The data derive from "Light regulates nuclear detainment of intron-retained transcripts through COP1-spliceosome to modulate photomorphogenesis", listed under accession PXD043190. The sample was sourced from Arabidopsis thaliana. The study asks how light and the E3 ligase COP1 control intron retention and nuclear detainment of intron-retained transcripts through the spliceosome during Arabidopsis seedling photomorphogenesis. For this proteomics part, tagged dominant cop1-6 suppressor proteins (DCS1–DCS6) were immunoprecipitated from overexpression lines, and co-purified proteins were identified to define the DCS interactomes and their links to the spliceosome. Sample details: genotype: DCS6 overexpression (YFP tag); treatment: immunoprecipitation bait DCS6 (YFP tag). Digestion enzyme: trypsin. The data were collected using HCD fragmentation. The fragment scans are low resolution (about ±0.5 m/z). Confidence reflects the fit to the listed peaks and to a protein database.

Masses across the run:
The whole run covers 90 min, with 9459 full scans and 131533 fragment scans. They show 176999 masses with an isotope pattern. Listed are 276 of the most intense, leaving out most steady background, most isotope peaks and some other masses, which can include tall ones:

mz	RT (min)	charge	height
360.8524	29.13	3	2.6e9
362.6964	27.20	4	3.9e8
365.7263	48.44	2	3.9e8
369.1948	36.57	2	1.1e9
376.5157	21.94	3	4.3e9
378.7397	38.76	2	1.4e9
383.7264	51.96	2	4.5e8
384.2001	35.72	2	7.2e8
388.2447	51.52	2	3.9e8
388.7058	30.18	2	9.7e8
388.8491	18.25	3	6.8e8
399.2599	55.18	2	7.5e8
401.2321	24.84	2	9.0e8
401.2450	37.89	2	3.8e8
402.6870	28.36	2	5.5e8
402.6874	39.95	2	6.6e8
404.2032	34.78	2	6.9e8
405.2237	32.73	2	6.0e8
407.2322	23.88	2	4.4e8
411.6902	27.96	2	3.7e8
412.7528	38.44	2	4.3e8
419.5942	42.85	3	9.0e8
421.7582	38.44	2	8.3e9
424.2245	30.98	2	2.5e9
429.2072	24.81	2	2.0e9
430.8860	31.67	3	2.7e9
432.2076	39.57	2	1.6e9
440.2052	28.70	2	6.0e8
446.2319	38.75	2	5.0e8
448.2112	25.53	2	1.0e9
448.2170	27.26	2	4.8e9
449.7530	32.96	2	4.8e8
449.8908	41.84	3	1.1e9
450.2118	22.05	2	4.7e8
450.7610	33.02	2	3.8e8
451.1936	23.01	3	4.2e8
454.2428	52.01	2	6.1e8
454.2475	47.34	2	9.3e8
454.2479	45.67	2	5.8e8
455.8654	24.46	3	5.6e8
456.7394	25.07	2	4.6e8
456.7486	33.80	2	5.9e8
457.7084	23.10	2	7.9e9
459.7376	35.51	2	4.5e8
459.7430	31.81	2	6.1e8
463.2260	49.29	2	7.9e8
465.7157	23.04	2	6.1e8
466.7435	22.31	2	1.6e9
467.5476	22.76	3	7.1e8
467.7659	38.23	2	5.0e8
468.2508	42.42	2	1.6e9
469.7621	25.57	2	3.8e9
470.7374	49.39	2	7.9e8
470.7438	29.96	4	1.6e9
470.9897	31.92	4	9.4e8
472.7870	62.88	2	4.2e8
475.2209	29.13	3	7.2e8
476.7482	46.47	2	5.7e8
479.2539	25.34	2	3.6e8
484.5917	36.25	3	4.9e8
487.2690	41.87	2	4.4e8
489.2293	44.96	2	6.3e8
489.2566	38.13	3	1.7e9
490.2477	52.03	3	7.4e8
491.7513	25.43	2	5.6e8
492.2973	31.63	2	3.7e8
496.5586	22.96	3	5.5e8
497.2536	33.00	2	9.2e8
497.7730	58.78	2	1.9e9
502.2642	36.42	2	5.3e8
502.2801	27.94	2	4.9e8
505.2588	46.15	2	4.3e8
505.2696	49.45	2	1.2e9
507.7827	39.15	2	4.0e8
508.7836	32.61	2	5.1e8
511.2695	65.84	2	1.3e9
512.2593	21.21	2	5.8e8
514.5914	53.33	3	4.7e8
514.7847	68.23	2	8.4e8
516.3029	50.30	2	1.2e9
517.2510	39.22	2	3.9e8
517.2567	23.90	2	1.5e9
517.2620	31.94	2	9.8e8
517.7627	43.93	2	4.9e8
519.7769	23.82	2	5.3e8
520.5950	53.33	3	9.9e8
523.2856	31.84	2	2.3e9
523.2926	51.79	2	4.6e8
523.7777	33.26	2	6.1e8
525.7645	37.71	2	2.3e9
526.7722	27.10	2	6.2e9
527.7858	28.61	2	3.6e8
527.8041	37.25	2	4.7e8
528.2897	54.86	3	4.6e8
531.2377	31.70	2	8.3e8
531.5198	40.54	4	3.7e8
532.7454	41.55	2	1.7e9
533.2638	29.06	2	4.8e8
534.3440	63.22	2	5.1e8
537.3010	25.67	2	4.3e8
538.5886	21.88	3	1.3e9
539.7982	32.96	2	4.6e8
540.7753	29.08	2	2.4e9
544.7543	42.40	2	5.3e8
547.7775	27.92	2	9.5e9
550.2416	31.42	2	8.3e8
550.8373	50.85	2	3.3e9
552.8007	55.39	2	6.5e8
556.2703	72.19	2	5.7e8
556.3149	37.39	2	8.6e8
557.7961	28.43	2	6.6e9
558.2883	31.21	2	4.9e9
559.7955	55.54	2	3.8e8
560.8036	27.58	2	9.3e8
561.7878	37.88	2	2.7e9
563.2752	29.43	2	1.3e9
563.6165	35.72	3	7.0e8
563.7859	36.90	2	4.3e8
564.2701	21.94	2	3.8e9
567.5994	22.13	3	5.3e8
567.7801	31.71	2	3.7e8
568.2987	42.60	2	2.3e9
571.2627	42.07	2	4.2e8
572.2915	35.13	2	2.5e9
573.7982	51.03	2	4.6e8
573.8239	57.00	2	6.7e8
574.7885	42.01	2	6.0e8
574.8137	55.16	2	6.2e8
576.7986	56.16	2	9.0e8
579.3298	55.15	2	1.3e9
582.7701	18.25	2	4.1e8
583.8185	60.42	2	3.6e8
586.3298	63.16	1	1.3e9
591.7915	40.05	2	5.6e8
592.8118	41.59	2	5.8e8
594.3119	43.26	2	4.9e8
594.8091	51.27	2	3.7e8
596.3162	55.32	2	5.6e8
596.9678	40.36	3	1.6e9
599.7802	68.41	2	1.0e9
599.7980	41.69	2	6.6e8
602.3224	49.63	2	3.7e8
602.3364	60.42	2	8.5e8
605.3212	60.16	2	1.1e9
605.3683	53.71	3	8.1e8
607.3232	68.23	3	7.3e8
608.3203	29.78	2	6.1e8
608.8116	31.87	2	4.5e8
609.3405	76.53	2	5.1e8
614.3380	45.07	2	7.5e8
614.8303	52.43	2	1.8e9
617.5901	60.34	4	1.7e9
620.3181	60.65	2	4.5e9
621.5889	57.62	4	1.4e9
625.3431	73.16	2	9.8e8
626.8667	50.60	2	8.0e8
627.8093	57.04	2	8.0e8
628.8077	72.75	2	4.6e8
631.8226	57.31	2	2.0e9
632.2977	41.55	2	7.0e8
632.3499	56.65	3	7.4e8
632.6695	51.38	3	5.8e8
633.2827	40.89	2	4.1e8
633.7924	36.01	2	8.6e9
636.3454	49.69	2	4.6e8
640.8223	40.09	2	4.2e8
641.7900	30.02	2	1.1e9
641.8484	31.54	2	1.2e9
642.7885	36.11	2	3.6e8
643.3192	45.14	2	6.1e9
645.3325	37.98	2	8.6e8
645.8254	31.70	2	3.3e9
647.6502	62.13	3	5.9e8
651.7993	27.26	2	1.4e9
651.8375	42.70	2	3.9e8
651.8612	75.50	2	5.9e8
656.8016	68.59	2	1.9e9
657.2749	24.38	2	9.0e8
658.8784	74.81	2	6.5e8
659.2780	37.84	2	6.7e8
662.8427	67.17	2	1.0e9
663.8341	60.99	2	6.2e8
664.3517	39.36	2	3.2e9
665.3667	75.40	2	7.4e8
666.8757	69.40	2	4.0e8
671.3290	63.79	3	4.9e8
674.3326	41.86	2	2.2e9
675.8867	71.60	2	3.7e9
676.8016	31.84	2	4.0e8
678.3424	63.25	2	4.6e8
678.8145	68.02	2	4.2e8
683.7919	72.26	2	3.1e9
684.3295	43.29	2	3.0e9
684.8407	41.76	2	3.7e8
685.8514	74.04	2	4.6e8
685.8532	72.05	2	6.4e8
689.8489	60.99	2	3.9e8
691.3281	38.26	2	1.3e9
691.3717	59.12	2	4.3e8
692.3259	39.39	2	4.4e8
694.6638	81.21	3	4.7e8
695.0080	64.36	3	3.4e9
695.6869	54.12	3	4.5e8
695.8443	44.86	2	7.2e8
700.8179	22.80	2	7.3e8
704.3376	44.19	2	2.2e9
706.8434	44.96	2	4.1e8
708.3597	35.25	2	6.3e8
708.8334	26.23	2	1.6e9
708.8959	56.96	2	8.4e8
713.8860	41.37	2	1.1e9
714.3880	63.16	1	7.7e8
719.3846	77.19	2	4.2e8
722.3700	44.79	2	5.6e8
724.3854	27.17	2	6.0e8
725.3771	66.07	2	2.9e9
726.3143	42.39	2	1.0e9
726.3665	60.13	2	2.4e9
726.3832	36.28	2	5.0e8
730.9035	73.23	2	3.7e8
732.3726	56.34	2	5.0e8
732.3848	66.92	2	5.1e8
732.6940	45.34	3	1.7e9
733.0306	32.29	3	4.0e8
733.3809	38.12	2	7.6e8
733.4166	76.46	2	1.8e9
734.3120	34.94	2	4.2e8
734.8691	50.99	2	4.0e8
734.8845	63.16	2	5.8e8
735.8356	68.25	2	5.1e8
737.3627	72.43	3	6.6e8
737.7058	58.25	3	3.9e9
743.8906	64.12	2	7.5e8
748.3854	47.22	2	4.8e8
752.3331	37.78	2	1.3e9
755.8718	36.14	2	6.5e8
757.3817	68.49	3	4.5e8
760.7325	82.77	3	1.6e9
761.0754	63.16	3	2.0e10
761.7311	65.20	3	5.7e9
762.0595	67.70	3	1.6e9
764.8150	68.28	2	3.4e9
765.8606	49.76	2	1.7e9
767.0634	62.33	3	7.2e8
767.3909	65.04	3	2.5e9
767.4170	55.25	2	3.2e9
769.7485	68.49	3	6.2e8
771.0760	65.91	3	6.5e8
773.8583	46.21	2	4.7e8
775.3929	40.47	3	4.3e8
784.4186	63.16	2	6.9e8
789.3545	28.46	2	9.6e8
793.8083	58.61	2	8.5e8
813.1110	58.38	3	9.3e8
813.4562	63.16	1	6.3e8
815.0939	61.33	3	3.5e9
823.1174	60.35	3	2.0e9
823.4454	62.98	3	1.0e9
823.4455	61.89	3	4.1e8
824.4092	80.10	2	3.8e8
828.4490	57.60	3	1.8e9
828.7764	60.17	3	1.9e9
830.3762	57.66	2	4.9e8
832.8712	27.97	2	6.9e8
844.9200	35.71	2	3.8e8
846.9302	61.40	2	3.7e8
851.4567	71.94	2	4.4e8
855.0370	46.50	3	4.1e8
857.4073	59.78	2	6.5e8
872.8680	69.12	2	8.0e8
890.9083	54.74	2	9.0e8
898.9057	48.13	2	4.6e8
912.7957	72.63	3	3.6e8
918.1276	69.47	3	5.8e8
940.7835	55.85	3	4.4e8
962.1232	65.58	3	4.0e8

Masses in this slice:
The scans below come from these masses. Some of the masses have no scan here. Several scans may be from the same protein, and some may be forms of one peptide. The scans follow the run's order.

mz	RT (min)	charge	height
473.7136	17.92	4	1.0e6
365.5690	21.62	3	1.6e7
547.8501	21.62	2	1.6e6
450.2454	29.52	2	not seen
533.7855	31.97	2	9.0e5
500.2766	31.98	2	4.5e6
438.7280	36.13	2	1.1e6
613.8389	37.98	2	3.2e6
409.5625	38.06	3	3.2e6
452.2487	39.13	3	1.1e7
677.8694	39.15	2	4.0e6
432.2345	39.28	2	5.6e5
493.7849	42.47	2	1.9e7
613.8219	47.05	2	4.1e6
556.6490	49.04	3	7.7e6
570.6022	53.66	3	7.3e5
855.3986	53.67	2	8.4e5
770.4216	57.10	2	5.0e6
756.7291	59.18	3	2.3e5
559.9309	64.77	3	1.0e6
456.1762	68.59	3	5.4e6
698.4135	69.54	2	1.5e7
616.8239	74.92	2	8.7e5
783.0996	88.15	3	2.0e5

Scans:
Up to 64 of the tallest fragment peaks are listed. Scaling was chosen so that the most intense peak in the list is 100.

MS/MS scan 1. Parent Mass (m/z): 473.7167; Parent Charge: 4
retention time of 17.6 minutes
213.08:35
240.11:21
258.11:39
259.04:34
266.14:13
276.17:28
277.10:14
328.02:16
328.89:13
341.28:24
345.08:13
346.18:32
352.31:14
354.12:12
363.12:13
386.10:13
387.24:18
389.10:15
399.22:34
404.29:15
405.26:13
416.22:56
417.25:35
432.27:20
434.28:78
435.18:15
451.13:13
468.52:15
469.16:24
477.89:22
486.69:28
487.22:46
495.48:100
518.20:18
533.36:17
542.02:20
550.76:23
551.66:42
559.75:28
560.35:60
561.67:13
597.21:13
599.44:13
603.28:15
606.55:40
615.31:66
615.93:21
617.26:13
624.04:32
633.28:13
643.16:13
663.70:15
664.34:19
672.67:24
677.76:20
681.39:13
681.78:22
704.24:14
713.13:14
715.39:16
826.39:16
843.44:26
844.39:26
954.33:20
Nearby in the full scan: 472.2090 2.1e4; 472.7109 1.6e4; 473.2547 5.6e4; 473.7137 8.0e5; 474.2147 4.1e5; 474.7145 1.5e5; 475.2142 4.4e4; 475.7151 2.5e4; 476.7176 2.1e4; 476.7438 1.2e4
Likeliest peptide: QM(+15.99)SAPDQEAERNDKEK (confident, 99%)
Protein: Eukaryotic translation initiation factor isoform 4G-1 (EIF(ISO)4G1, Q93ZT6)
What each peak is:
- b(2)-H2O or y(2)-H2O, 258.11
- y(2) or b(2), 276.17
- b(3)-H2O, 345.08
- b(3)-NH3, 346.18
- b(3), 363.12
- y(3)-NH3, 387.24
- y(3), 404.29
- b(4)-H2O or y(10)(3+), 416.22
- b(4), 434.28
- b(4) 13C, 435.18
- y(12)(3+), 487.22
- y(8)(2+), 495.48
- y(9)(2+), 559.75
- y(10)(2+), 624.04
- y(5), 633.28
- y(11)(2+), 681.39

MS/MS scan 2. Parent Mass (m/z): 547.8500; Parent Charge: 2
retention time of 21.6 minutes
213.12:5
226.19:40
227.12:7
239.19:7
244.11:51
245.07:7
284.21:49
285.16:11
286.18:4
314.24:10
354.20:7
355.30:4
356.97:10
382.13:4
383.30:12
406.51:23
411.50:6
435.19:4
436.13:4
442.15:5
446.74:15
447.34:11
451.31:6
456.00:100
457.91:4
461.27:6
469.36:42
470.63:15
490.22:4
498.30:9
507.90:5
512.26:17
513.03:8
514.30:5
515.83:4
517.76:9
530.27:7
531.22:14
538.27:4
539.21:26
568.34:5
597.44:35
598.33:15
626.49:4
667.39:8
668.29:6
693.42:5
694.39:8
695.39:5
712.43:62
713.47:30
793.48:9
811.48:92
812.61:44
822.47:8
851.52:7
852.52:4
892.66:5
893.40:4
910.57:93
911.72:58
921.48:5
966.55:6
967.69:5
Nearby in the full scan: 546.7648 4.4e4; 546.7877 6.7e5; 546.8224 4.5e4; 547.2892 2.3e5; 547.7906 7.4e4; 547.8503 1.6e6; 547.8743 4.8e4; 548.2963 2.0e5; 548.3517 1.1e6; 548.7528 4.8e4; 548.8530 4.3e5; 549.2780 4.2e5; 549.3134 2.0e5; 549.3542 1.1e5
Likeliest peptide: AIVVDKPKPK (confident, 99%)
Protein: Chaperonin 60 subunit alpha 1, chloroplastic (CPN60A1, P21238)
What each peak is:
- y(2)-H2O, 226.19
- y(2), 244.11
- b(3), 284.21
- y(6)(2+), 356.97
- b(4), 383.30
- y(7)(2+), 406.51
- y(8)-H2O(2+), 446.74
- y(4)-H2O, 451.31
- y(8)(2+), 456.00
- y(4), 469.36
- b(5), 498.30
- y(9)(2+), 512.26
- y(5), 597.44
- y(5) 13C, 598.33
- b(6), 626.49
- y(6)-H2O, 694.39
- y(6), 712.43
- y(6) 13C, 713.47
- y(7)-H2O, 793.48
- y(7), 811.48
- y(7) 13C, 812.61
- b(8), 851.52
- b(8) 13C, 852.52
- y(8)-H2O, 892.66
- y(8), 910.57
- y(8) 13C, 911.72

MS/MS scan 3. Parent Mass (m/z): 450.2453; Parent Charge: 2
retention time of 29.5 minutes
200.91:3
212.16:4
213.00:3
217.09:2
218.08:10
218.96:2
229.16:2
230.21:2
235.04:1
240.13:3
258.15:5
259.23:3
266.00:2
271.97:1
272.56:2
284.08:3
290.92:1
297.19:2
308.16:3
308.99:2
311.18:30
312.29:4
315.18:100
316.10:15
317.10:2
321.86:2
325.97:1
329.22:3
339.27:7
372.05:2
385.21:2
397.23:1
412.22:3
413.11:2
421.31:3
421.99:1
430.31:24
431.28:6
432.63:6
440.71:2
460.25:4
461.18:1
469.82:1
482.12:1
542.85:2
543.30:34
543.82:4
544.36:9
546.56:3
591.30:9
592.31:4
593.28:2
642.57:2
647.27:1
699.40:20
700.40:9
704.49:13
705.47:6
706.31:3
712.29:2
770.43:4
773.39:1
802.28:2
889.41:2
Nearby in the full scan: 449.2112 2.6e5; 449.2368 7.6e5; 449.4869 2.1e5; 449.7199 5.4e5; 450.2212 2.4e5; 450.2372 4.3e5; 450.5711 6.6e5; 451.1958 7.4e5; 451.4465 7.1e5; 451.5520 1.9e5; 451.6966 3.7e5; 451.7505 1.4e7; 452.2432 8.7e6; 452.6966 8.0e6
Likeliest peptide: EAGVIDPAK (confident, 99%)
Protein: Chaperonin 60 subunit alpha 1, chloroplastic (CPN60A1, P21238)
What each peak is:
- y(2), 218.08
- b(3)-H2O, 240.13
- b(3), 258.15
- y(3), 315.18
- a(4), 329.22
- b(4)-H2O, 339.27
- y(4)-H2O, 412.22
- y(4), 430.31
- y(4) 13C, 431.28
- y(5), 543.30
- y(7), 699.40
- y(7) 13C, 700.40
- y(8), 770.43

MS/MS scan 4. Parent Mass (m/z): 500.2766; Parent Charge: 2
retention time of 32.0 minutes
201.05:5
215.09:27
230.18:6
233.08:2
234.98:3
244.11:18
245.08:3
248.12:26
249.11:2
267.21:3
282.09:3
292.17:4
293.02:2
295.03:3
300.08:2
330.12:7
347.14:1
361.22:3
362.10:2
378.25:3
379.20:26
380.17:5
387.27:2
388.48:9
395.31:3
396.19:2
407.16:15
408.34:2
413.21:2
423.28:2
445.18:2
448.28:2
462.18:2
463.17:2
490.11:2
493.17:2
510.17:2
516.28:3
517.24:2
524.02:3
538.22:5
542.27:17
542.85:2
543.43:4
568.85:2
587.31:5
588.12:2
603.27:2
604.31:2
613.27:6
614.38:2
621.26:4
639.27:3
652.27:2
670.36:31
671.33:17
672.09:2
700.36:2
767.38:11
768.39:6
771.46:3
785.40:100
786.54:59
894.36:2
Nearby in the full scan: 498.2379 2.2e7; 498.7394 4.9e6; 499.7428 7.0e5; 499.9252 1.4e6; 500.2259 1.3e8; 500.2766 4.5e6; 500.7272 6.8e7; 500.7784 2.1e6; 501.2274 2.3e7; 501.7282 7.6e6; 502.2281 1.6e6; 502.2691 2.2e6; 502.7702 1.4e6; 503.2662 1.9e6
Likeliest peptide: EVALAGAPGSK (leaning, 80%)
What each peak is:
- a(2), 201.05
- b(3)-H2O, 282.09
- y(4), 388.48
- b(4)-H2O, 395.31
- y(6), 516.28
- y(7), 587.31
- y(7) 13C, 588.12
- y(8), 700.36
- y(9), 771.46

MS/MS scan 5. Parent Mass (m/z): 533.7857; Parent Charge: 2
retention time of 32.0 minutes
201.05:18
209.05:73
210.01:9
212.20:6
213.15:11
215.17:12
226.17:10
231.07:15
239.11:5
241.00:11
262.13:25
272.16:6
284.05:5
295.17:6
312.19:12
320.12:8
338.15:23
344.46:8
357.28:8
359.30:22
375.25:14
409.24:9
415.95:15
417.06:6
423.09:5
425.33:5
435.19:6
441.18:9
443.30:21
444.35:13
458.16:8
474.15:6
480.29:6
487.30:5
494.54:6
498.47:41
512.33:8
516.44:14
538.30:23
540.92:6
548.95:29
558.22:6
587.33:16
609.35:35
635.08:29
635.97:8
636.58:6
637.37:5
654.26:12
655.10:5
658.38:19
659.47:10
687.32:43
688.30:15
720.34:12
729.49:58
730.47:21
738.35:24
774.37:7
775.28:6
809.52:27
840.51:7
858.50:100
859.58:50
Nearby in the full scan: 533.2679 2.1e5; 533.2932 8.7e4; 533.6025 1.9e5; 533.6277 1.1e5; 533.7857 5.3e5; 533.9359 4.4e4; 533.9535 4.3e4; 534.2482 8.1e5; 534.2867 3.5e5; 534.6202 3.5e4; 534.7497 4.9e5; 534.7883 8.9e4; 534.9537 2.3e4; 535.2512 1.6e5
Likeliest peptide: AHEAAIDALR (confident, 99%)
Protein: FACT complex subunit SPT16 (SPT16, O82491)
What each peak is:
- b(2), 209.05
- b(3)-H2O, 320.12
- b(3), 338.15
- y(3), 359.30
- b(4), 409.24
- y(4), 474.15
- b(5), 480.29
- y(9)(2+), 498.47
- y(5), 587.33
- y(6), 658.38
- y(6) 13C, 659.47
- y(7), 729.49
- y(7) 13C, 730.47
- y(8)-H2O, 840.51
- y(8), 858.50
- y(8) 13C, 859.58

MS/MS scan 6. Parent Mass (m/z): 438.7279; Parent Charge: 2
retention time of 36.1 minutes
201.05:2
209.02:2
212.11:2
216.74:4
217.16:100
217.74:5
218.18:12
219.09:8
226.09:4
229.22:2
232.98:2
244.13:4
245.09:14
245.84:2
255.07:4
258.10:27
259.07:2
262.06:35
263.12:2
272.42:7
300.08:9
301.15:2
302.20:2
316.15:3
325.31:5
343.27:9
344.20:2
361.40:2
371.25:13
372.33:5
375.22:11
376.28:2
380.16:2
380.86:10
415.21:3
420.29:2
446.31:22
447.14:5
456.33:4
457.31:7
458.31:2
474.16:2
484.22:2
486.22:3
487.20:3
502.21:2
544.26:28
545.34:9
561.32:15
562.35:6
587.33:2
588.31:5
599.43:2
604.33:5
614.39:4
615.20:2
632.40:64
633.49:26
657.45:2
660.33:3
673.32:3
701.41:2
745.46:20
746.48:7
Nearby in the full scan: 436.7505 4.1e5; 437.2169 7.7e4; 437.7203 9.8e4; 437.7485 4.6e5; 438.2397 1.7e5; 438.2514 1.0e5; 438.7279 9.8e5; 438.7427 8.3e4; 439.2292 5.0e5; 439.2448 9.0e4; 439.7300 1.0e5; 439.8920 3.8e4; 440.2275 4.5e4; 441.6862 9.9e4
Likeliest peptide: MIADAIDK (confident, 99%)
Protein: Chaperonin 60 subunit alpha 1, chloroplastic (CPN60A1, P21238)
What each peak is:
- a(2), 217.16
- y(2)-H2O, 244.13
- b(2), 245.09
- y(2), 262.06
- b(3), 316.15
- y(3), 375.22
- y(3) 13C, 376.28
- y(4), 446.31
- y(4) 13C, 447.14
- y(5)-NH3, 544.26
- y(5)-NH3 13C, 545.34
- y(5), 561.32
- y(5) 13C, 562.35
- y(6)-H2O, 614.39
- y(6)-H2O 13C, 615.20
- y(6), 632.40
- y(6) 13C, 633.49
- y(7), 745.46
- y(7) 13C, 746.48

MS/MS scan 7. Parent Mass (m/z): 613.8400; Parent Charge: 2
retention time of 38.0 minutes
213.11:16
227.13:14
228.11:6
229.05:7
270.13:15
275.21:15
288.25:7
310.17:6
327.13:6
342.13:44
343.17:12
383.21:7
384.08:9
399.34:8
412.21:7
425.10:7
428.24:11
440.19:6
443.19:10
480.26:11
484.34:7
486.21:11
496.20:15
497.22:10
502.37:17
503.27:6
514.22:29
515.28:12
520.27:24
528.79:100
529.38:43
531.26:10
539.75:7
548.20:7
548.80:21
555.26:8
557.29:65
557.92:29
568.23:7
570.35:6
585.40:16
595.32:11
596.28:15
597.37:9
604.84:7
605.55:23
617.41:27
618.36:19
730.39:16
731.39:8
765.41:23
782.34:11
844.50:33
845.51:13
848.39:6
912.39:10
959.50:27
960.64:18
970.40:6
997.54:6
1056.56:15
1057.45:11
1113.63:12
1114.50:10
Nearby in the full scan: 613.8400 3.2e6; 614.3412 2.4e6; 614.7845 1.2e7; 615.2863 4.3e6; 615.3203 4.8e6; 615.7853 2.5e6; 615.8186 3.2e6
Likeliest peptide: LGPDNLDNLKK (confident, 99%)
Protein: Nascent polypeptide-associated complex subunit beta (At1g73230, Q9CAT7)
What each peak is:
- y(2), 275.21
- b(4), 383.21
- b(5)-NH3 or y(8)(2+), 480.26
- y(4)-H2O, 484.34
- y(4), 502.37
- y(4) 13C, 503.27
- y(9)(2+), 528.79
- y(10)(2+), 557.29
- precursor-H2O(2+), 604.84
- y(5), 617.41
- y(6), 730.39
- y(6) 13C, 731.39
- y(7), 844.50
- y(7) 13C, 845.51
- y(8), 959.50
- y(8) 13C, 960.64
- y(9), 1056.56
- y(9) 13C, 1057.45
- y(10), 1113.63
- y(10) 13C, 1114.50

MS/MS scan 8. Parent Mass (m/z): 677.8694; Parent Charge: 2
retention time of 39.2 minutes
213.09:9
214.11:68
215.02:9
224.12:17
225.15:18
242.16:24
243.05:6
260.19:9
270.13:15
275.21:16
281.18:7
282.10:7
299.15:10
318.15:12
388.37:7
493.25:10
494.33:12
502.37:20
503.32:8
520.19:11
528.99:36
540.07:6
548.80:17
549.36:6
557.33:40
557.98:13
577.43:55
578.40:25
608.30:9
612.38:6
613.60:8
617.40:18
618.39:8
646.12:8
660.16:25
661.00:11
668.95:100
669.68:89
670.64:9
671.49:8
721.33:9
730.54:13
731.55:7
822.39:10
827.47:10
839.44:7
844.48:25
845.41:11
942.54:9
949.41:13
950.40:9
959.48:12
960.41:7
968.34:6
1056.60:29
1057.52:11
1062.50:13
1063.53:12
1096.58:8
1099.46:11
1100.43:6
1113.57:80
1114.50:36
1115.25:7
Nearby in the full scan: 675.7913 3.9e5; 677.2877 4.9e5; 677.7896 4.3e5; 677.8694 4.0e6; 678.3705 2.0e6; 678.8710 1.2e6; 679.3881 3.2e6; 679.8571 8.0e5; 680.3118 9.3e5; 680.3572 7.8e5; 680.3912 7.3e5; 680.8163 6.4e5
Against scan 7, this peptide measures about 128.06 Da heavier. Recurring here: scan 7's y(5), y(6), y(7), y(8), y(9), y(9)(2+), y(10) and y(10)(2+).
Likeliest peptide: QLGPDNLDNLKK (confident, 99%)
Protein: Nascent polypeptide-associated complex subunit beta (At1g73230, Q9CAT7)
What each peak is:
- a(2), 214.11
- b(2)-H2O, 224.12
- b(2)-NH3, 225.15
- b(2), 242.16
- y(2), 275.21
- b(3)-H2O, 281.18
- b(3)-NH3, 282.10
- b(3), 299.15
- y(3), 388.37
- b(5)-H2O, 493.25
- b(5)-NH3, 494.33
- y(4), 502.37
- y(4) 13C, 503.32
- y(9)(2+), 528.99
- y(10)(2+), 557.33
- b(6)-NH3, 608.30
- y(5), 617.40
- y(5) 13C, 618.39
- precursor-H2O(2+), 668.95
- b(7)-NH3, 721.33
- y(6), 730.54
- y(6) 13C, 731.55
- y(7)-NH3, 827.47
- y(7), 844.48
- y(7) 13C, 845.41
- y(8)-NH3, 942.54
- b(9)-H2O, 949.41
- y(8), 959.48
- y(8) 13C, 960.41
- y(9), 1056.60
- y(9) 13C, 1057.52
- b(10)-H2O, 1062.50
- y(10)-NH3, 1096.58
- y(10), 1113.57
- y(10) 13C, 1114.50

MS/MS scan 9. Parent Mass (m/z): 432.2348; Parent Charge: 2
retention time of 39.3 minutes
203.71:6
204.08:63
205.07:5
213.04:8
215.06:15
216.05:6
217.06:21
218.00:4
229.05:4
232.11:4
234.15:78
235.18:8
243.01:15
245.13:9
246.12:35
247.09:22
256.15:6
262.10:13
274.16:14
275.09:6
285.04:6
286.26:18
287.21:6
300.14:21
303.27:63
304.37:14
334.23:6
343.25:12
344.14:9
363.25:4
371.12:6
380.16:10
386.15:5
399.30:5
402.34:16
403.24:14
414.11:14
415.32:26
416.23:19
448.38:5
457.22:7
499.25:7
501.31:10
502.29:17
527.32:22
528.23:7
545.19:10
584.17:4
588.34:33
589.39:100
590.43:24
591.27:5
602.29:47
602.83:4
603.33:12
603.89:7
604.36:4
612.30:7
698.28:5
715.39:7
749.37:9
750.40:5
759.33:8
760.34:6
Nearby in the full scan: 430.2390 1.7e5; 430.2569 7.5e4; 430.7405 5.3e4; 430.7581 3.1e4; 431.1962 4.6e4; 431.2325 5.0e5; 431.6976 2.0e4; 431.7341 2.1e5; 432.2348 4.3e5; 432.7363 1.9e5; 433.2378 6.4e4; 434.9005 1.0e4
Likeliest peptide: NFGEIVGK (confident, 99%)
Protein: Eukaryotic translation initiation factor isoform 4G-1 (EIF(ISO)4G1, Q93ZT6)
What each peak is:
- y(2), 204.08
- a(2), 234.15
- b(2)-NH3, 245.13
- b(2), 262.10
- y(3), 303.27
- y(4)-NH3, 399.30
- y(4), 416.23
- y(5)-H2O, 527.32
- y(5), 545.19
- y(6), 602.29
- y(7), 749.37
- y(7) 13C, 750.40

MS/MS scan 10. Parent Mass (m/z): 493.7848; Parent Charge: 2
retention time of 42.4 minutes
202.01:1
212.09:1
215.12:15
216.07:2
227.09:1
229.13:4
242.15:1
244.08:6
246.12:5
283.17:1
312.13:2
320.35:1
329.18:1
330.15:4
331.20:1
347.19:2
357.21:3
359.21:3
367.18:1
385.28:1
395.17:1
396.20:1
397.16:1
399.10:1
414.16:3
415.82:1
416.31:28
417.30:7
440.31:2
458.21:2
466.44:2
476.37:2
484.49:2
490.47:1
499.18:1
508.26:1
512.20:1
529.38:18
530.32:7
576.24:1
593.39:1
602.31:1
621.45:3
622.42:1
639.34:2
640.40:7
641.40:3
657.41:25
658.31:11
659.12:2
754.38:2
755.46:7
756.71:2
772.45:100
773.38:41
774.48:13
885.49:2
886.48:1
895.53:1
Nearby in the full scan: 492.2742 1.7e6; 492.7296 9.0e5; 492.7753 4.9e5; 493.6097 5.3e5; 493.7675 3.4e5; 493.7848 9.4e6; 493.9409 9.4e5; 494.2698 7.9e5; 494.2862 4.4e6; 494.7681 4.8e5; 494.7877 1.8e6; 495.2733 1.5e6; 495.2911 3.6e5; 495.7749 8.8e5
Likeliest peptide: TIDQLGIAR (confident, 99%)
Protein: Chaperonin 60 subunit alpha 1, chloroplastic (CPN60A1, P21238)
What each peak is:
- b(2), 215.12
- y(2)-NH3, 229.13
- y(2), 246.12
- b(3), 330.15
- y(3), 359.21
- y(4), 416.31
- y(4) 13C, 417.30
- b(4), 458.21
- y(5), 529.38
- y(5) 13C, 530.32
- y(6)-H2O, 639.34
- y(6)-NH3, 640.40
- y(6)-NH3 13C, 641.40
- y(6), 657.41
- y(6) 13C, 658.31
- y(7)-NH3, 755.46
- y(7), 772.45
- y(7) 13C, 773.38
- y(8), 885.49
- y(8) 13C, 886.48

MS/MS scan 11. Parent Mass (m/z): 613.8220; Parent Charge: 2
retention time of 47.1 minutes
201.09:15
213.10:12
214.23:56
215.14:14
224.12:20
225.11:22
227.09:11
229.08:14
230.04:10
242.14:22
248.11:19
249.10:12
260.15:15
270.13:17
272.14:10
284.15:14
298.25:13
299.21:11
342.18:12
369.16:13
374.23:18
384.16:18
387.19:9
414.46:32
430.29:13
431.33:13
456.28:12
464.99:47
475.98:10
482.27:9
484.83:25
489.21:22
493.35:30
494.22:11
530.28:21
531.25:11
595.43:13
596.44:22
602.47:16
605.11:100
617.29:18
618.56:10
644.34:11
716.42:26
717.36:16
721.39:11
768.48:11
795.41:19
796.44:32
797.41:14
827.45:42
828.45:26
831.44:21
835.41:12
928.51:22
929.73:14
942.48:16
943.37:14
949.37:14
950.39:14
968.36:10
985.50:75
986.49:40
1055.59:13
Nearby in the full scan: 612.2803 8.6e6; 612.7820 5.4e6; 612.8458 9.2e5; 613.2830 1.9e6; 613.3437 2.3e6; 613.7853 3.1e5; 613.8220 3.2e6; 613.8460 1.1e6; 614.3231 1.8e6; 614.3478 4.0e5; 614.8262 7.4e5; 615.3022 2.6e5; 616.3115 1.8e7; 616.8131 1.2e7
Compared with scan 8, this peptide measures about 128.09 Da lighter. Shared peaks include scan 8's b(2) and b(3). Moved by the same mass: that scan's y(3) to 260.15 (y(2) here), y(4) to 374.23 (y(3) here), y(5) to 489.21 (y(4) here), y(6) to 602.47 (y(5) here), y(7) to 716.42 (y(6) here).
Likeliest peptide: QLGPDNLDNLK (confident, 99%)
Protein: Nascent polypeptide-associated complex subunit beta (At1g73230, Q9CAT7)
What each peak is:
- a(2), 214.23
- b(2)-H2O, 224.12
- b(2)-NH3, 225.11
- b(2), 242.14
- y(2), 260.15
- b(3), 299.21
- y(3), 374.23
- y(8)(2+), 464.99
- y(4), 489.21
- y(9)(2+) or b(5)-H2O, 493.35
- y(5), 602.47
- precursor-H2O(2+), 605.11
- y(6), 716.42
- y(6) 13C, 717.36
- b(7)-NH3, 721.39
- y(7), 831.44
- b(8)-H2O, 835.41
- y(8), 928.51
- b(9)-H2O, 949.37
- b(9)-NH3, 950.39
- y(9), 985.50
- y(9) 13C, 986.49

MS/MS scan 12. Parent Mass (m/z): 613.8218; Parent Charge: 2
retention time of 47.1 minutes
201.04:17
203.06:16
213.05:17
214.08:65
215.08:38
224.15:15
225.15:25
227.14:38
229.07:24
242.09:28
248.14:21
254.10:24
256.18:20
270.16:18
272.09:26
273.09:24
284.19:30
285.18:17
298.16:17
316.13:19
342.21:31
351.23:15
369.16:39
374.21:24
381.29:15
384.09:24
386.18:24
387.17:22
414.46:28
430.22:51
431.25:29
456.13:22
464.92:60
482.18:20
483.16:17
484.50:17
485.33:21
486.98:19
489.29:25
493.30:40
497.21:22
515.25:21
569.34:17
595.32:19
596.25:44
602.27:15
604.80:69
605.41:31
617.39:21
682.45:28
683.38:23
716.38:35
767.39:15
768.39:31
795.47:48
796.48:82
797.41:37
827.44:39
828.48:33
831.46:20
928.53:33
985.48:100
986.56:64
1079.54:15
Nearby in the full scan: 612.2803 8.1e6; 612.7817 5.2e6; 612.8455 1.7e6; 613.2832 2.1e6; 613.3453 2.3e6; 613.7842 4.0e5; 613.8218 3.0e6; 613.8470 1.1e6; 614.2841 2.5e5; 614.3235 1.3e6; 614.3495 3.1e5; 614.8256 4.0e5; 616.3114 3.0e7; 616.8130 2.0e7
The same precursor as scan 11 and at about the same time. Shared peaks include that scan's y(3), y(4), y(5), y(6), y(7), y(8), y(8)(2+) and y(9).
Likeliest peptide: QLGPDNLDNLK (confident, 99%)
Protein: Nascent polypeptide-associated complex subunit beta (At1g73230, Q9CAT7)
What each peak is:
- a(2), 214.08
- b(2)-H2O, 224.15
- b(2)-NH3, 225.15
- b(2), 242.09
- y(3), 374.21
- y(8)(2+), 464.92
- y(4), 489.29
- y(9)(2+) or b(5)-H2O, 493.30
- y(5), 602.27
- precursor-H2O(2+), 604.80
- y(6), 716.38
- y(7), 831.46
- y(8), 928.53
- y(9), 985.48
- y(9) 13C, 986.56

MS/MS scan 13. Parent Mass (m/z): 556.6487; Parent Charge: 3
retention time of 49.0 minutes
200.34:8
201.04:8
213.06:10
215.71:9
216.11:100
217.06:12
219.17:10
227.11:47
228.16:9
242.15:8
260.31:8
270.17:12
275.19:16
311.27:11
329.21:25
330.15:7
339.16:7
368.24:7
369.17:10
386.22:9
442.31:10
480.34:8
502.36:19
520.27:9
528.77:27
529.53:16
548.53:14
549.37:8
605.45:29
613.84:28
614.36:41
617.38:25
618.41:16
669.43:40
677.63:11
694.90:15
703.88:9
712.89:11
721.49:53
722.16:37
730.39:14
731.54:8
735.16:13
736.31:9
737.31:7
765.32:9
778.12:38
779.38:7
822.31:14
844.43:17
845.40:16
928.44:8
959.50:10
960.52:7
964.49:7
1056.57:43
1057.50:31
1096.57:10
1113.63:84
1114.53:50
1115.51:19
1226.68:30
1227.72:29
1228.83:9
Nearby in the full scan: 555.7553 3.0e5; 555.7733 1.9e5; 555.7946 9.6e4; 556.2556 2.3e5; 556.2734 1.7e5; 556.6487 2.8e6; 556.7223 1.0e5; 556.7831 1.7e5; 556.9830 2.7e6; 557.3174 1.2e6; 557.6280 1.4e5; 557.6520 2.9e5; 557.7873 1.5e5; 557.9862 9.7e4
Relative to scan 8, this peptide measures about 313.20 Da heavier. Shared peaks include that scan's y(4), y(5), y(6), y(7), y(8), y(9), y(9)(2+) and y(10).
Likeliest peptide: IISQLGPDNLDNLKK (confident, 99%)
Protein: Nascent polypeptide-associated complex subunit beta (At1g73230, Q9CAT7)
What each peak is:
- b(2), 227.11
- y(2), 275.19
- b(4), 442.31
- y(8)(2+), 480.34
- y(4), 502.36
- y(9)(2+), 528.77
- y(11)(2+), 613.84
- y(5), 617.38
- y(13)(2+), 721.49
- y(6), 730.39
- y(6) 13C, 731.54
- y(14)(2+), 778.12
- y(7), 844.43
- y(8), 959.50
- y(8) 13C, 960.52
- y(9), 1056.57
- y(9) 13C, 1057.50
- y(10)-NH3, 1096.57
- y(10), 1113.63
- y(10) 13C, 1114.53
- y(11), 1226.68
- y(11) 13C, 1227.72

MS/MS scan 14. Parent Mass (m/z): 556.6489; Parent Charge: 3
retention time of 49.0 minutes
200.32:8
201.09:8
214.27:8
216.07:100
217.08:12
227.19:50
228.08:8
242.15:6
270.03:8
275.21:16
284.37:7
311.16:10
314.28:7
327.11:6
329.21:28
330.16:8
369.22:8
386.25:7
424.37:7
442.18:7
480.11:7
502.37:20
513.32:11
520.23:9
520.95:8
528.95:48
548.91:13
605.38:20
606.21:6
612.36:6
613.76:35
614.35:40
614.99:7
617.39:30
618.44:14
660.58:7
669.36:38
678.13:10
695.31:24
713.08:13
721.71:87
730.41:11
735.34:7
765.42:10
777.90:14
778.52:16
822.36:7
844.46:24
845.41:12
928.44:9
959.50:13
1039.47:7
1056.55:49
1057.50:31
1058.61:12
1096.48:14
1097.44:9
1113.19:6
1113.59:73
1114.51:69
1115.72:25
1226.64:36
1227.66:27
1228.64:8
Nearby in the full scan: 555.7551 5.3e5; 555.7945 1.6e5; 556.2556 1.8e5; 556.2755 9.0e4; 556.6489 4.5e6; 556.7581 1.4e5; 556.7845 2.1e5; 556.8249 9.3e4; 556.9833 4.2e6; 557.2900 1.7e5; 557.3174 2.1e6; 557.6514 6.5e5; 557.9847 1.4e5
The same precursor as scan 13 and at about the same time. The peaks in common include that scan's y(8), y(9), y(9)(2+), y(10), y(11), y(11)(2+), y(13)(2+) and y(14)(2+).
Likeliest peptide: IISQLGPDNLDNLKK (confident, 99%)
Protein: Nascent polypeptide-associated complex subunit beta (At1g73230, Q9CAT7)
What each peak is:
- b(2), 227.19
- y(2), 275.21
- b(3), 314.28
- b(4)-H2O, 424.37
- b(4), 442.18
- y(4), 502.37
- y(9)-NH3(2+) or y(9)-H2O(2+), 520.23
- y(9)(2+), 528.95
- b(6), 612.36
- y(11)(2+), 613.76
- y(5), 617.39
- y(5) 13C, 618.44
- y(12)(2+), 678.13
- y(13)(2+), 721.71
- y(6), 730.41
- y(14)(2+), 777.90
- y(7), 844.46
- y(7) 13C, 845.41
- y(8), 959.50
- y(9)-NH3, 1039.47
- y(9), 1056.55
- y(9) 13C, 1057.50
- y(10), 1113.59
- y(11), 1226.64
- y(11) 13C, 1227.66

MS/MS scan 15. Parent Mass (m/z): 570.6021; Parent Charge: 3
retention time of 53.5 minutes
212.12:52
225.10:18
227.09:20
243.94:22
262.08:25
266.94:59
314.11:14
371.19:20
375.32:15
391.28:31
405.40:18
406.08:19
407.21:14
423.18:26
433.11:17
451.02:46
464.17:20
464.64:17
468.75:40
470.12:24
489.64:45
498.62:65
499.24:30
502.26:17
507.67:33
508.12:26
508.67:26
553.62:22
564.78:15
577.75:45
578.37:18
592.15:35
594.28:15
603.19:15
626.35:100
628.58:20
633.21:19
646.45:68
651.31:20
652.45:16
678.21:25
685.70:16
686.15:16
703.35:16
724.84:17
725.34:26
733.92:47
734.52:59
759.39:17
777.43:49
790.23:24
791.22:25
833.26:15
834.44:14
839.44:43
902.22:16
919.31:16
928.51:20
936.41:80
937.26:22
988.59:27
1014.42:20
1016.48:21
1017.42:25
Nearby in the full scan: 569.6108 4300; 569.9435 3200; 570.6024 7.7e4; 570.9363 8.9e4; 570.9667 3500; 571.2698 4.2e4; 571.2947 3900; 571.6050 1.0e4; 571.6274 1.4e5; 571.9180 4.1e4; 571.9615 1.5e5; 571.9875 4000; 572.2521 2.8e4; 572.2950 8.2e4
Likeliest peptide: SGVPESHPLEHSWTF (fairly confident, 95%)
Protein: Eukaryotic translation initiation factor 4E-1 (EIF4E1, O23252)
What each peak is:
- b(3), 243.94
- y(2), 266.94
- b(5), 470.12
- y(12)(3+), 489.64
- precursor-H2O(3+), 564.78
- y(9)(2+), 577.75
- y(11)(2+), 685.70
- y(12)(2+), 733.92
- b(8), 791.22
- y(7), 919.31
- y(8), 1016.48

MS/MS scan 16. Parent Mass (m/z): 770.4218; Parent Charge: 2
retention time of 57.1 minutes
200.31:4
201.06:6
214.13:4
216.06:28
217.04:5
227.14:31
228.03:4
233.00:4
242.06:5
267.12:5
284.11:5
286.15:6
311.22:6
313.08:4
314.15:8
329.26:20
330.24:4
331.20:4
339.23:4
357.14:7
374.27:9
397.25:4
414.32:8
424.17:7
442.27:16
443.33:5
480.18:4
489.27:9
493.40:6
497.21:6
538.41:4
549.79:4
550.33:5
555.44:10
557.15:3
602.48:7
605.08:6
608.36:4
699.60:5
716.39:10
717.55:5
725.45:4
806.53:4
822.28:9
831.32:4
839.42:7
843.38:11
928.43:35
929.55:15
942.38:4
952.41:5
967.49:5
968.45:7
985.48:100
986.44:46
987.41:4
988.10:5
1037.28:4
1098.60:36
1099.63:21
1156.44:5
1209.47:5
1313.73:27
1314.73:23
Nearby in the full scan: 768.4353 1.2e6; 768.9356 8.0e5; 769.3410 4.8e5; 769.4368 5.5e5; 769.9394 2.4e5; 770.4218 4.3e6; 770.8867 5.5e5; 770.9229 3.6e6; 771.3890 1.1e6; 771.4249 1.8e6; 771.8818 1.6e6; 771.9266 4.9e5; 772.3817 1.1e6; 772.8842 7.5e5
Compared with scan 13, the neutral mass is about 128.10 Da lighter. Recurring here: scan 13's b(2) and b(4). Shifted by that mass: scan 13's y(4) to 374.27 (y(3) here), y(5) to 489.27 (y(4) here), y(6) to 602.48 (y(5) here), y(7) to 716.39 (y(6) here), y(9) to 928.43 (y(8) here).
Likeliest peptide: IISQLGPDNLDNLK (confident, 99%)
Protein: Nascent polypeptide-associated complex subunit beta (At1g73230, Q9CAT7)
What each peak is:
- b(2), 227.14
- a(3), 286.15
- b(3), 314.15
- y(3)-NH3, 357.14
- y(3), 374.27
- a(4), 414.32
- b(4)-H2O, 424.17
- b(4), 442.27
- b(4) 13C, 443.33
- y(4), 489.27
- y(9)(2+), 493.40
- b(5)-NH3, 538.41
- y(10)(2+), 549.79
- b(5), 555.44
- y(5), 602.48
- y(6), 716.39
- y(6) 13C, 717.55
- b(8)-H2O, 806.53
- y(8), 928.43
- y(8) 13C, 929.55
- y(9)-H2O, 967.49
- y(9)-NH3, 968.45
- y(9), 985.48
- y(9) 13C, 986.44
- y(10), 1098.60
- y(10) 13C, 1099.63
- y(12), 1313.73
- y(12) 13C, 1314.73

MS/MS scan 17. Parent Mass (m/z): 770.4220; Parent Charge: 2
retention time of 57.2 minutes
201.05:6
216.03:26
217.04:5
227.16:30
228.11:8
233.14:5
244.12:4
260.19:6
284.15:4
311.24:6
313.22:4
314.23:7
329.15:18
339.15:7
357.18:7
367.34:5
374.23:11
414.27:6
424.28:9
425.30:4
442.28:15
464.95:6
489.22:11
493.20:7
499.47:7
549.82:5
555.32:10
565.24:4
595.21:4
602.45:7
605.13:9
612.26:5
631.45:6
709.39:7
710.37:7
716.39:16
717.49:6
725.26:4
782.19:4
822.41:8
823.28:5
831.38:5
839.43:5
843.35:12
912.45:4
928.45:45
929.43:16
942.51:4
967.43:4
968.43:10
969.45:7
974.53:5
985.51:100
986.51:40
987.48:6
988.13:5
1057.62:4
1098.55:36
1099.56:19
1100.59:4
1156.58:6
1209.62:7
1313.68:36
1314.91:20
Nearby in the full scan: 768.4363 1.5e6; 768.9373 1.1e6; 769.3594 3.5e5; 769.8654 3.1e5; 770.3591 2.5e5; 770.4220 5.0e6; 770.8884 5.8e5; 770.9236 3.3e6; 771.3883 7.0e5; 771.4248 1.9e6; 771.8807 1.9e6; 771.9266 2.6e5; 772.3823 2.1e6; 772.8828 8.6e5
The same precursor as scan 16 and at about the same time. Recurring here: that scan's y(5), y(6), y(8), y(9), y(9)(2+), y(10), y(10)(2+) and y(12).
Likeliest peptide: IISQLGPDNLDNLK (confident, 99%)
Protein: Nascent polypeptide-associated complex subunit beta (At1g73230, Q9CAT7)
What each peak is:
- b(2), 227.16
- y(2), 260.19
- b(3), 314.23
- y(3)-NH3, 357.18
- y(3), 374.23
- a(4), 414.27
- b(4)-H2O, 424.28
- b(4), 442.28
- y(4), 489.22
- y(9)(2+), 493.20
- y(10)(2+), 549.82
- b(5), 555.32
- y(5), 602.45
- b(6), 612.26
- b(7), 709.39
- y(6), 716.39
- y(6) 13C, 717.49
- y(7), 831.38
- y(8), 928.45
- y(8) 13C, 929.43
- y(9)-H2O, 967.43
- y(9)-NH3, 968.43
- y(9)-NH3 13C, 969.45
- y(9), 985.51
- y(9) 13C, 986.51
- y(10), 1098.55
- y(10) 13C, 1099.56
- y(11)-NH3, 1209.62
- y(12), 1313.68

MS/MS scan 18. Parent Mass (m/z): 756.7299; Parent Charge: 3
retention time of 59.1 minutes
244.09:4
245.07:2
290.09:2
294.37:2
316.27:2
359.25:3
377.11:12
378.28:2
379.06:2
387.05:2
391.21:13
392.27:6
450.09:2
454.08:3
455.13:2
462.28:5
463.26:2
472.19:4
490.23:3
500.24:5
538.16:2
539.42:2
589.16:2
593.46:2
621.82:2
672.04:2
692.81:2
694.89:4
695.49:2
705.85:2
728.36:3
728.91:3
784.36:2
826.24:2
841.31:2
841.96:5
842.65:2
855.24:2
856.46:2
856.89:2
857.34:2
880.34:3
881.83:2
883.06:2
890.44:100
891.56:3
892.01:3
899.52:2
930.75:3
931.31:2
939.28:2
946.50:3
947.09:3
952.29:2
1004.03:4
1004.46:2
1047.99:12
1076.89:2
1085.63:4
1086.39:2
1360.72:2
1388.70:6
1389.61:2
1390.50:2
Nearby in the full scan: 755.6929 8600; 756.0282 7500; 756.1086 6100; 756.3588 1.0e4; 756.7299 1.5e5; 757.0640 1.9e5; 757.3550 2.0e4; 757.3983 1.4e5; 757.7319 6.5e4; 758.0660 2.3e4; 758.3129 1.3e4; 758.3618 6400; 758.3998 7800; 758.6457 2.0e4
Likeliest peptide: SSSDLPLLRPHGGAPASSFPFK (confident, 99%)
Protein: Eukaryotic translation initiation factor isoform 4G-1 (EIF(ISO)4G1, Q93ZT6)
What each peak is:
- b(3)-H2O, 244.09
- b(4), 377.11
- b(4) 13C, 378.28
- y(3), 391.21
- b(5)-H2O, 472.19
- b(5), 490.23
- y(4), 538.16
- b(14)(2+), 694.89
- y(14)(2+), 728.36
- y(16)(2+), 841.96
- y(8), 880.34
- y(17)(2+), 890.44
- y(18)(2+), 946.50
- y(19)(2+), 1004.03
- y(20)(2+), 1047.99
- b(14), 1388.70
- b(14) 13C, 1389.61

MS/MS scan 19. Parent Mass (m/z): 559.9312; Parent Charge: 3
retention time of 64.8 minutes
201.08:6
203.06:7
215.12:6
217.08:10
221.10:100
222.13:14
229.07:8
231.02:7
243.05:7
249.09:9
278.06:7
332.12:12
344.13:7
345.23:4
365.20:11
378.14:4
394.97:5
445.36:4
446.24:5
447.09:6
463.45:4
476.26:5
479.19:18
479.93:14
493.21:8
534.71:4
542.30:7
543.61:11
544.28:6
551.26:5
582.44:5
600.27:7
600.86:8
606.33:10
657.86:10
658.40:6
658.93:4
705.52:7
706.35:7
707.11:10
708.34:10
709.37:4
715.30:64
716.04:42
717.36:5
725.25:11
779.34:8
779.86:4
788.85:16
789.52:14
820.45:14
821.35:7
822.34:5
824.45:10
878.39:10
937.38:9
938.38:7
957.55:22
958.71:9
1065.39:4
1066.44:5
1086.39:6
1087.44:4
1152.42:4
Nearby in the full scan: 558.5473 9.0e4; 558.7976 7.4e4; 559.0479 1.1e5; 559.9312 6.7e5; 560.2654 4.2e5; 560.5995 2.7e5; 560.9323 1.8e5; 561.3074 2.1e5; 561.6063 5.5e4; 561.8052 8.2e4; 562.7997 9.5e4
Likeliest peptide: TFDDLEHDVIQSMK (confident, 99%)
Protein: UDP-glycosyltransferase 85A2 (UGT85A2, Q9ZWJ3)
What each peak is:
- a(2), 221.10
- b(2), 249.09
- y(2), 278.06
- y(3), 365.20
- y(4)-NH3, 476.26
- b(4), 479.19
- y(4), 493.21
- y(9)(2+), 543.61
- y(10)(2+), 600.27
- y(5), 606.33
- y(6), 705.52
- y(12)-H2O(2+), 706.35
- y(12)(2+), 715.30
- y(13)(2+), 788.85
- y(7), 820.45
- y(7) 13C, 821.35
- y(8), 957.55
- y(8) 13C, 958.71

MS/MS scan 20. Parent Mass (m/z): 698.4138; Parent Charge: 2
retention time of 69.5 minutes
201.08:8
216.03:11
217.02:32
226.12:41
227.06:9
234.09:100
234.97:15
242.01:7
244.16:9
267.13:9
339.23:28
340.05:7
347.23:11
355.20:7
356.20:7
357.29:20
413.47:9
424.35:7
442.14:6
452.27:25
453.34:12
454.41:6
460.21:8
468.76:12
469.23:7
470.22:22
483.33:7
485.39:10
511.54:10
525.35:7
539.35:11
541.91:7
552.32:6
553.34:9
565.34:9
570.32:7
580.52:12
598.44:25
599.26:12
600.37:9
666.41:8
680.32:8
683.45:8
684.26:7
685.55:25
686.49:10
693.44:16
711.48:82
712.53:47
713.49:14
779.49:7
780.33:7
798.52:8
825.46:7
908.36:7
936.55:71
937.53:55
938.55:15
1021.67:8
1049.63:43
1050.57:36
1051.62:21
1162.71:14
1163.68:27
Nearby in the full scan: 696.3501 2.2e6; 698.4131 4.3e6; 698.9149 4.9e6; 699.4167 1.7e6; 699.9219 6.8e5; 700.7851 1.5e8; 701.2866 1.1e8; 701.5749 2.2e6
Likeliest peptide: KLQDILPQIISQ (confident, 99%)
Protein: Nascent polypeptide-associated complex subunit beta (At1g73230, Q9CAT7) (or a close relative)
What each peak is:
- y(2)-H2O, 216.03
- y(2), 234.09
- y(3), 347.23
- b(6)(2+), 356.20
- y(4), 460.21
- b(8)(2+), 468.76
- b(4), 485.39
- b(9)(2+), 525.35
- b(5), 598.44
- b(5) 13C, 599.26
- a(6), 683.45
- b(6)-H2O, 693.44
- b(6), 711.48
- b(6) 13C, 712.53
- y(7), 798.52
- b(8), 936.55
- a(9), 1021.67
- b(9), 1049.63
- b(9) 13C, 1050.57
- b(10), 1162.71

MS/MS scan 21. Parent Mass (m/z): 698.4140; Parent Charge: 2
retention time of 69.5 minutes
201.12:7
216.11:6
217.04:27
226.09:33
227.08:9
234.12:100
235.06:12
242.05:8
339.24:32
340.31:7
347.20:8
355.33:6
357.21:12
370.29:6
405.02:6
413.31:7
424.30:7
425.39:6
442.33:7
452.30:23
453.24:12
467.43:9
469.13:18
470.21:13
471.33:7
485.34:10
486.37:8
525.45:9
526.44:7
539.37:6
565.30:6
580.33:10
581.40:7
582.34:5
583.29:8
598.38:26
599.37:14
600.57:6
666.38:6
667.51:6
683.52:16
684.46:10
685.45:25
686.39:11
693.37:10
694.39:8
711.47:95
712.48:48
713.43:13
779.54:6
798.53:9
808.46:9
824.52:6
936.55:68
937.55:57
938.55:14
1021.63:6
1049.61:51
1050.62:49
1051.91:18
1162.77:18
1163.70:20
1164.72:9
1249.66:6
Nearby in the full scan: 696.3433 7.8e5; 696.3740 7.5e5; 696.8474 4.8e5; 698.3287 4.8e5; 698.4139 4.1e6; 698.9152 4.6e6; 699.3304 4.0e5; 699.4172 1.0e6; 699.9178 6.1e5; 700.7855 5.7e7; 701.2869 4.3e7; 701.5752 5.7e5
Same precursor as scan 20 and at about the same time. The peaks in common include that scan's b(6), b(8), b(9), b(9)(2+), b(10), y(2), y(3) and y(7).
Likeliest peptide: KLQDILPQIISQ (confident, 99%)
Protein: Nascent polypeptide-associated complex subunit beta (At1g73230, Q9CAT7) (or a close relative)
What each peak is:
- y(2)-H2O, 216.11
- y(2)-NH3, 217.04
- y(2), 234.12
- y(3), 347.20
- b(3), 370.29
- y(4)-H2O, 442.33
- b(4)-H2O, 467.43
- b(4), 485.34
- b(9)(2+), 525.45
- b(5)-H2O, 580.33
- b(5), 598.38
- b(5) 13C, 599.37
- y(6)-H2O, 667.51
- y(6), 685.45
- y(6) 13C, 686.39
- b(6)-H2O, 693.37
- b(6), 711.47
- b(6) 13C, 712.48
- y(7), 798.53
- b(7), 808.46
- b(8), 936.55
- a(9), 1021.63
- b(9), 1049.61
- b(10), 1162.77

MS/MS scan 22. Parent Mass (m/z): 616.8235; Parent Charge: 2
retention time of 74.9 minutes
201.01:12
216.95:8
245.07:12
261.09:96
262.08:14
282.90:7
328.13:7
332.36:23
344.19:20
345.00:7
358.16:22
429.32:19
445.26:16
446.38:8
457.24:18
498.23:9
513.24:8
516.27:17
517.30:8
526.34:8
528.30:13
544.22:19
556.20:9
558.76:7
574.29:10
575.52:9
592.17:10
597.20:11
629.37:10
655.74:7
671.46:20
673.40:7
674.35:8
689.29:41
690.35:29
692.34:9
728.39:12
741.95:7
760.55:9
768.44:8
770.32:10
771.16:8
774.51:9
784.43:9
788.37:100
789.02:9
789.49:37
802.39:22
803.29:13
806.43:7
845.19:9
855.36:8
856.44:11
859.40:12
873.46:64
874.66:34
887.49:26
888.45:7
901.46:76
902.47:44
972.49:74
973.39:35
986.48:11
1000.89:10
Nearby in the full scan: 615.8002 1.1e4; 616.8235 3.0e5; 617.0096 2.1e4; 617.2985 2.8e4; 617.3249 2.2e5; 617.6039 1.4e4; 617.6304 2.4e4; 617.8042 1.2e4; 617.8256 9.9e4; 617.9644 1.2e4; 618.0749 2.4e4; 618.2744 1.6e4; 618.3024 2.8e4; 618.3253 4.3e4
Likeliest peptide: VPFISEDIALE (confident, 99%)
Protein: Photosystem I reaction center subunit N, chloroplastic (PSAN, P49107)
What each peak is:
- y(2), 261.09
- b(3), 344.19
- a(4), 429.32
- y(4), 445.26
- b(4), 457.24
- a(5), 516.27
- b(5)-H2O, 526.34
- b(5), 544.22
- b(6), 673.40
- y(6), 689.29
- b(7)-H2O, 770.32
- b(7), 788.37
- b(8), 901.46
- b(8) 13C, 902.47
- b(9), 972.49
- b(9) 13C, 973.39

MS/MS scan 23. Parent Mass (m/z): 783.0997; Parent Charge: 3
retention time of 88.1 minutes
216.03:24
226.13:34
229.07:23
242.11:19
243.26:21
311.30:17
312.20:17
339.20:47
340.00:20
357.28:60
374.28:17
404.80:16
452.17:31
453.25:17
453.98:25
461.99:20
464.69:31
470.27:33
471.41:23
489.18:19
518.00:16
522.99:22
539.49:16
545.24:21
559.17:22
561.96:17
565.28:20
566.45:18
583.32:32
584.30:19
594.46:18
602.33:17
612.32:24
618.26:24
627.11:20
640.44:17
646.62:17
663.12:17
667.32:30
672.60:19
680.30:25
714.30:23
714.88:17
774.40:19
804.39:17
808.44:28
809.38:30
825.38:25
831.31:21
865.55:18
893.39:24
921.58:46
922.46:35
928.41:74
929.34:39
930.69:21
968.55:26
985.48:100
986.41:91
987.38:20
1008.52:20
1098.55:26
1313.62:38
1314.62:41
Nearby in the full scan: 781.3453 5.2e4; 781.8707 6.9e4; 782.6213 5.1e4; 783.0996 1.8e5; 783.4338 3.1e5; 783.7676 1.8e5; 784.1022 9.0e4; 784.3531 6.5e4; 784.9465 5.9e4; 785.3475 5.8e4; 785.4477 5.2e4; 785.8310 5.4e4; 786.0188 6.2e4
Against scan 17, the neutral mass is about 807.45 Da heavier. Shared peaks include that scan's y(3), y(4), y(5), y(7), y(8), y(9), y(10) and y(12).
Likeliest peptide: LQDILPQIISQLGPDNLDNLK (confident, 99%)
Protein: Nascent polypeptide-associated complex subunit beta (At1g73230, Q9CAT7)
What each peak is:
- b(2), 242.11
- b(3)-H2O, 339.20
- b(3), 357.28
- y(3), 374.28
- y(8)(2+), 464.69
- b(4), 470.27
- y(4), 489.18
- b(5)-H2O, 565.28
- b(5), 583.32
- y(5), 602.33
- b(6), 680.30
- y(13)(2+), 714.30
- b(7), 808.44
- y(15)-H2O(2+), 825.38
- y(7), 831.31
- b(8), 921.58
- y(8), 928.41
- y(8) 13C, 929.34
- y(9), 985.48
- y(10), 1098.55
- y(12), 1313.62

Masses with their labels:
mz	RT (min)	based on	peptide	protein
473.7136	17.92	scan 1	QM(+15.99)SAPDQEAERNDKEK	EIF(ISO)4G1
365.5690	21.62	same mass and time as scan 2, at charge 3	AIVVDKPKPK	CPN60A1
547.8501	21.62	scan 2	AIVVDKPKPK	CPN60A1
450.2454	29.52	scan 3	EAGVIDPAK	CPN60A1
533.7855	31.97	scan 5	AHEAAIDALR	SPT16
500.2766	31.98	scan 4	EVALAGAPGSK (uncertain)	-
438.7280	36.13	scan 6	MIADAIDK	CPN60A1
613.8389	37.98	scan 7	LGPDNLDNLKK	At1g73230
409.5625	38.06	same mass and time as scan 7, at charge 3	LGPDNLDNLKK	At1g73230
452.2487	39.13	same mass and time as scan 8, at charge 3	QLGPDNLDNLKK	At1g73230
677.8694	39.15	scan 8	QLGPDNLDNLKK	At1g73230
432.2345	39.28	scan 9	NFGEIVGK	EIF(ISO)4G1
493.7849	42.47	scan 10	TIDQLGIAR	CPN60A1
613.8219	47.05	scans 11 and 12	QLGPDNLDNLK	At1g73230
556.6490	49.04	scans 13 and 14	IISQLGPDNLDNLKK	At1g73230
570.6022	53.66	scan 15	SGVPESHPLEHSWTF	EIF4E1
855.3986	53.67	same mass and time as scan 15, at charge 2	SGVPESHPLEHSWTF	EIF4E1
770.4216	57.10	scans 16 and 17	IISQLGPDNLDNLK	At1g73230
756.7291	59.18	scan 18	SSSDLPLLRPHGGAPASSFPFK	EIF(ISO)4G1
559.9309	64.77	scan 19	TFDDLEHDVIQSMK	UGT85A2
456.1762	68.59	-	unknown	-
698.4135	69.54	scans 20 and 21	KLQDILPQIISQ	At1g73230 (or a close relative)
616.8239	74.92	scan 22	VPFISEDIALE	PSAN
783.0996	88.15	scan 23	LQDILPQIISQLGPDNLDNLK	At1g73230

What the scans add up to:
- Scans 1, 9 and 18: 3 peptides of Eukaryotic translation initiation factor isoform 4G-1 (EIF(ISO)4G1, Q93ZT6). These scans cover residues 37-58, 320-335 and 714-721 of its 780 residues.
- Scans 2, 3, 6 and 10: 4 peptides of Chaperonin 60 subunit alpha 1, chloroplastic (CPN60A1, P21238). These scans cover residues 205-212, 357-365, 536-544 and 565-574 of its 586 residues.
- Scans 7, 8, 11, 12, 13, 14, 16, 17, 20, 21 and 23: 7 peptides of Nascent polypeptide-associated complex subunit beta (At1g73230, Q9CAT7). These scans cover residues 92-114 of its 165 residues. 1 of the peptides could also come from a close relative.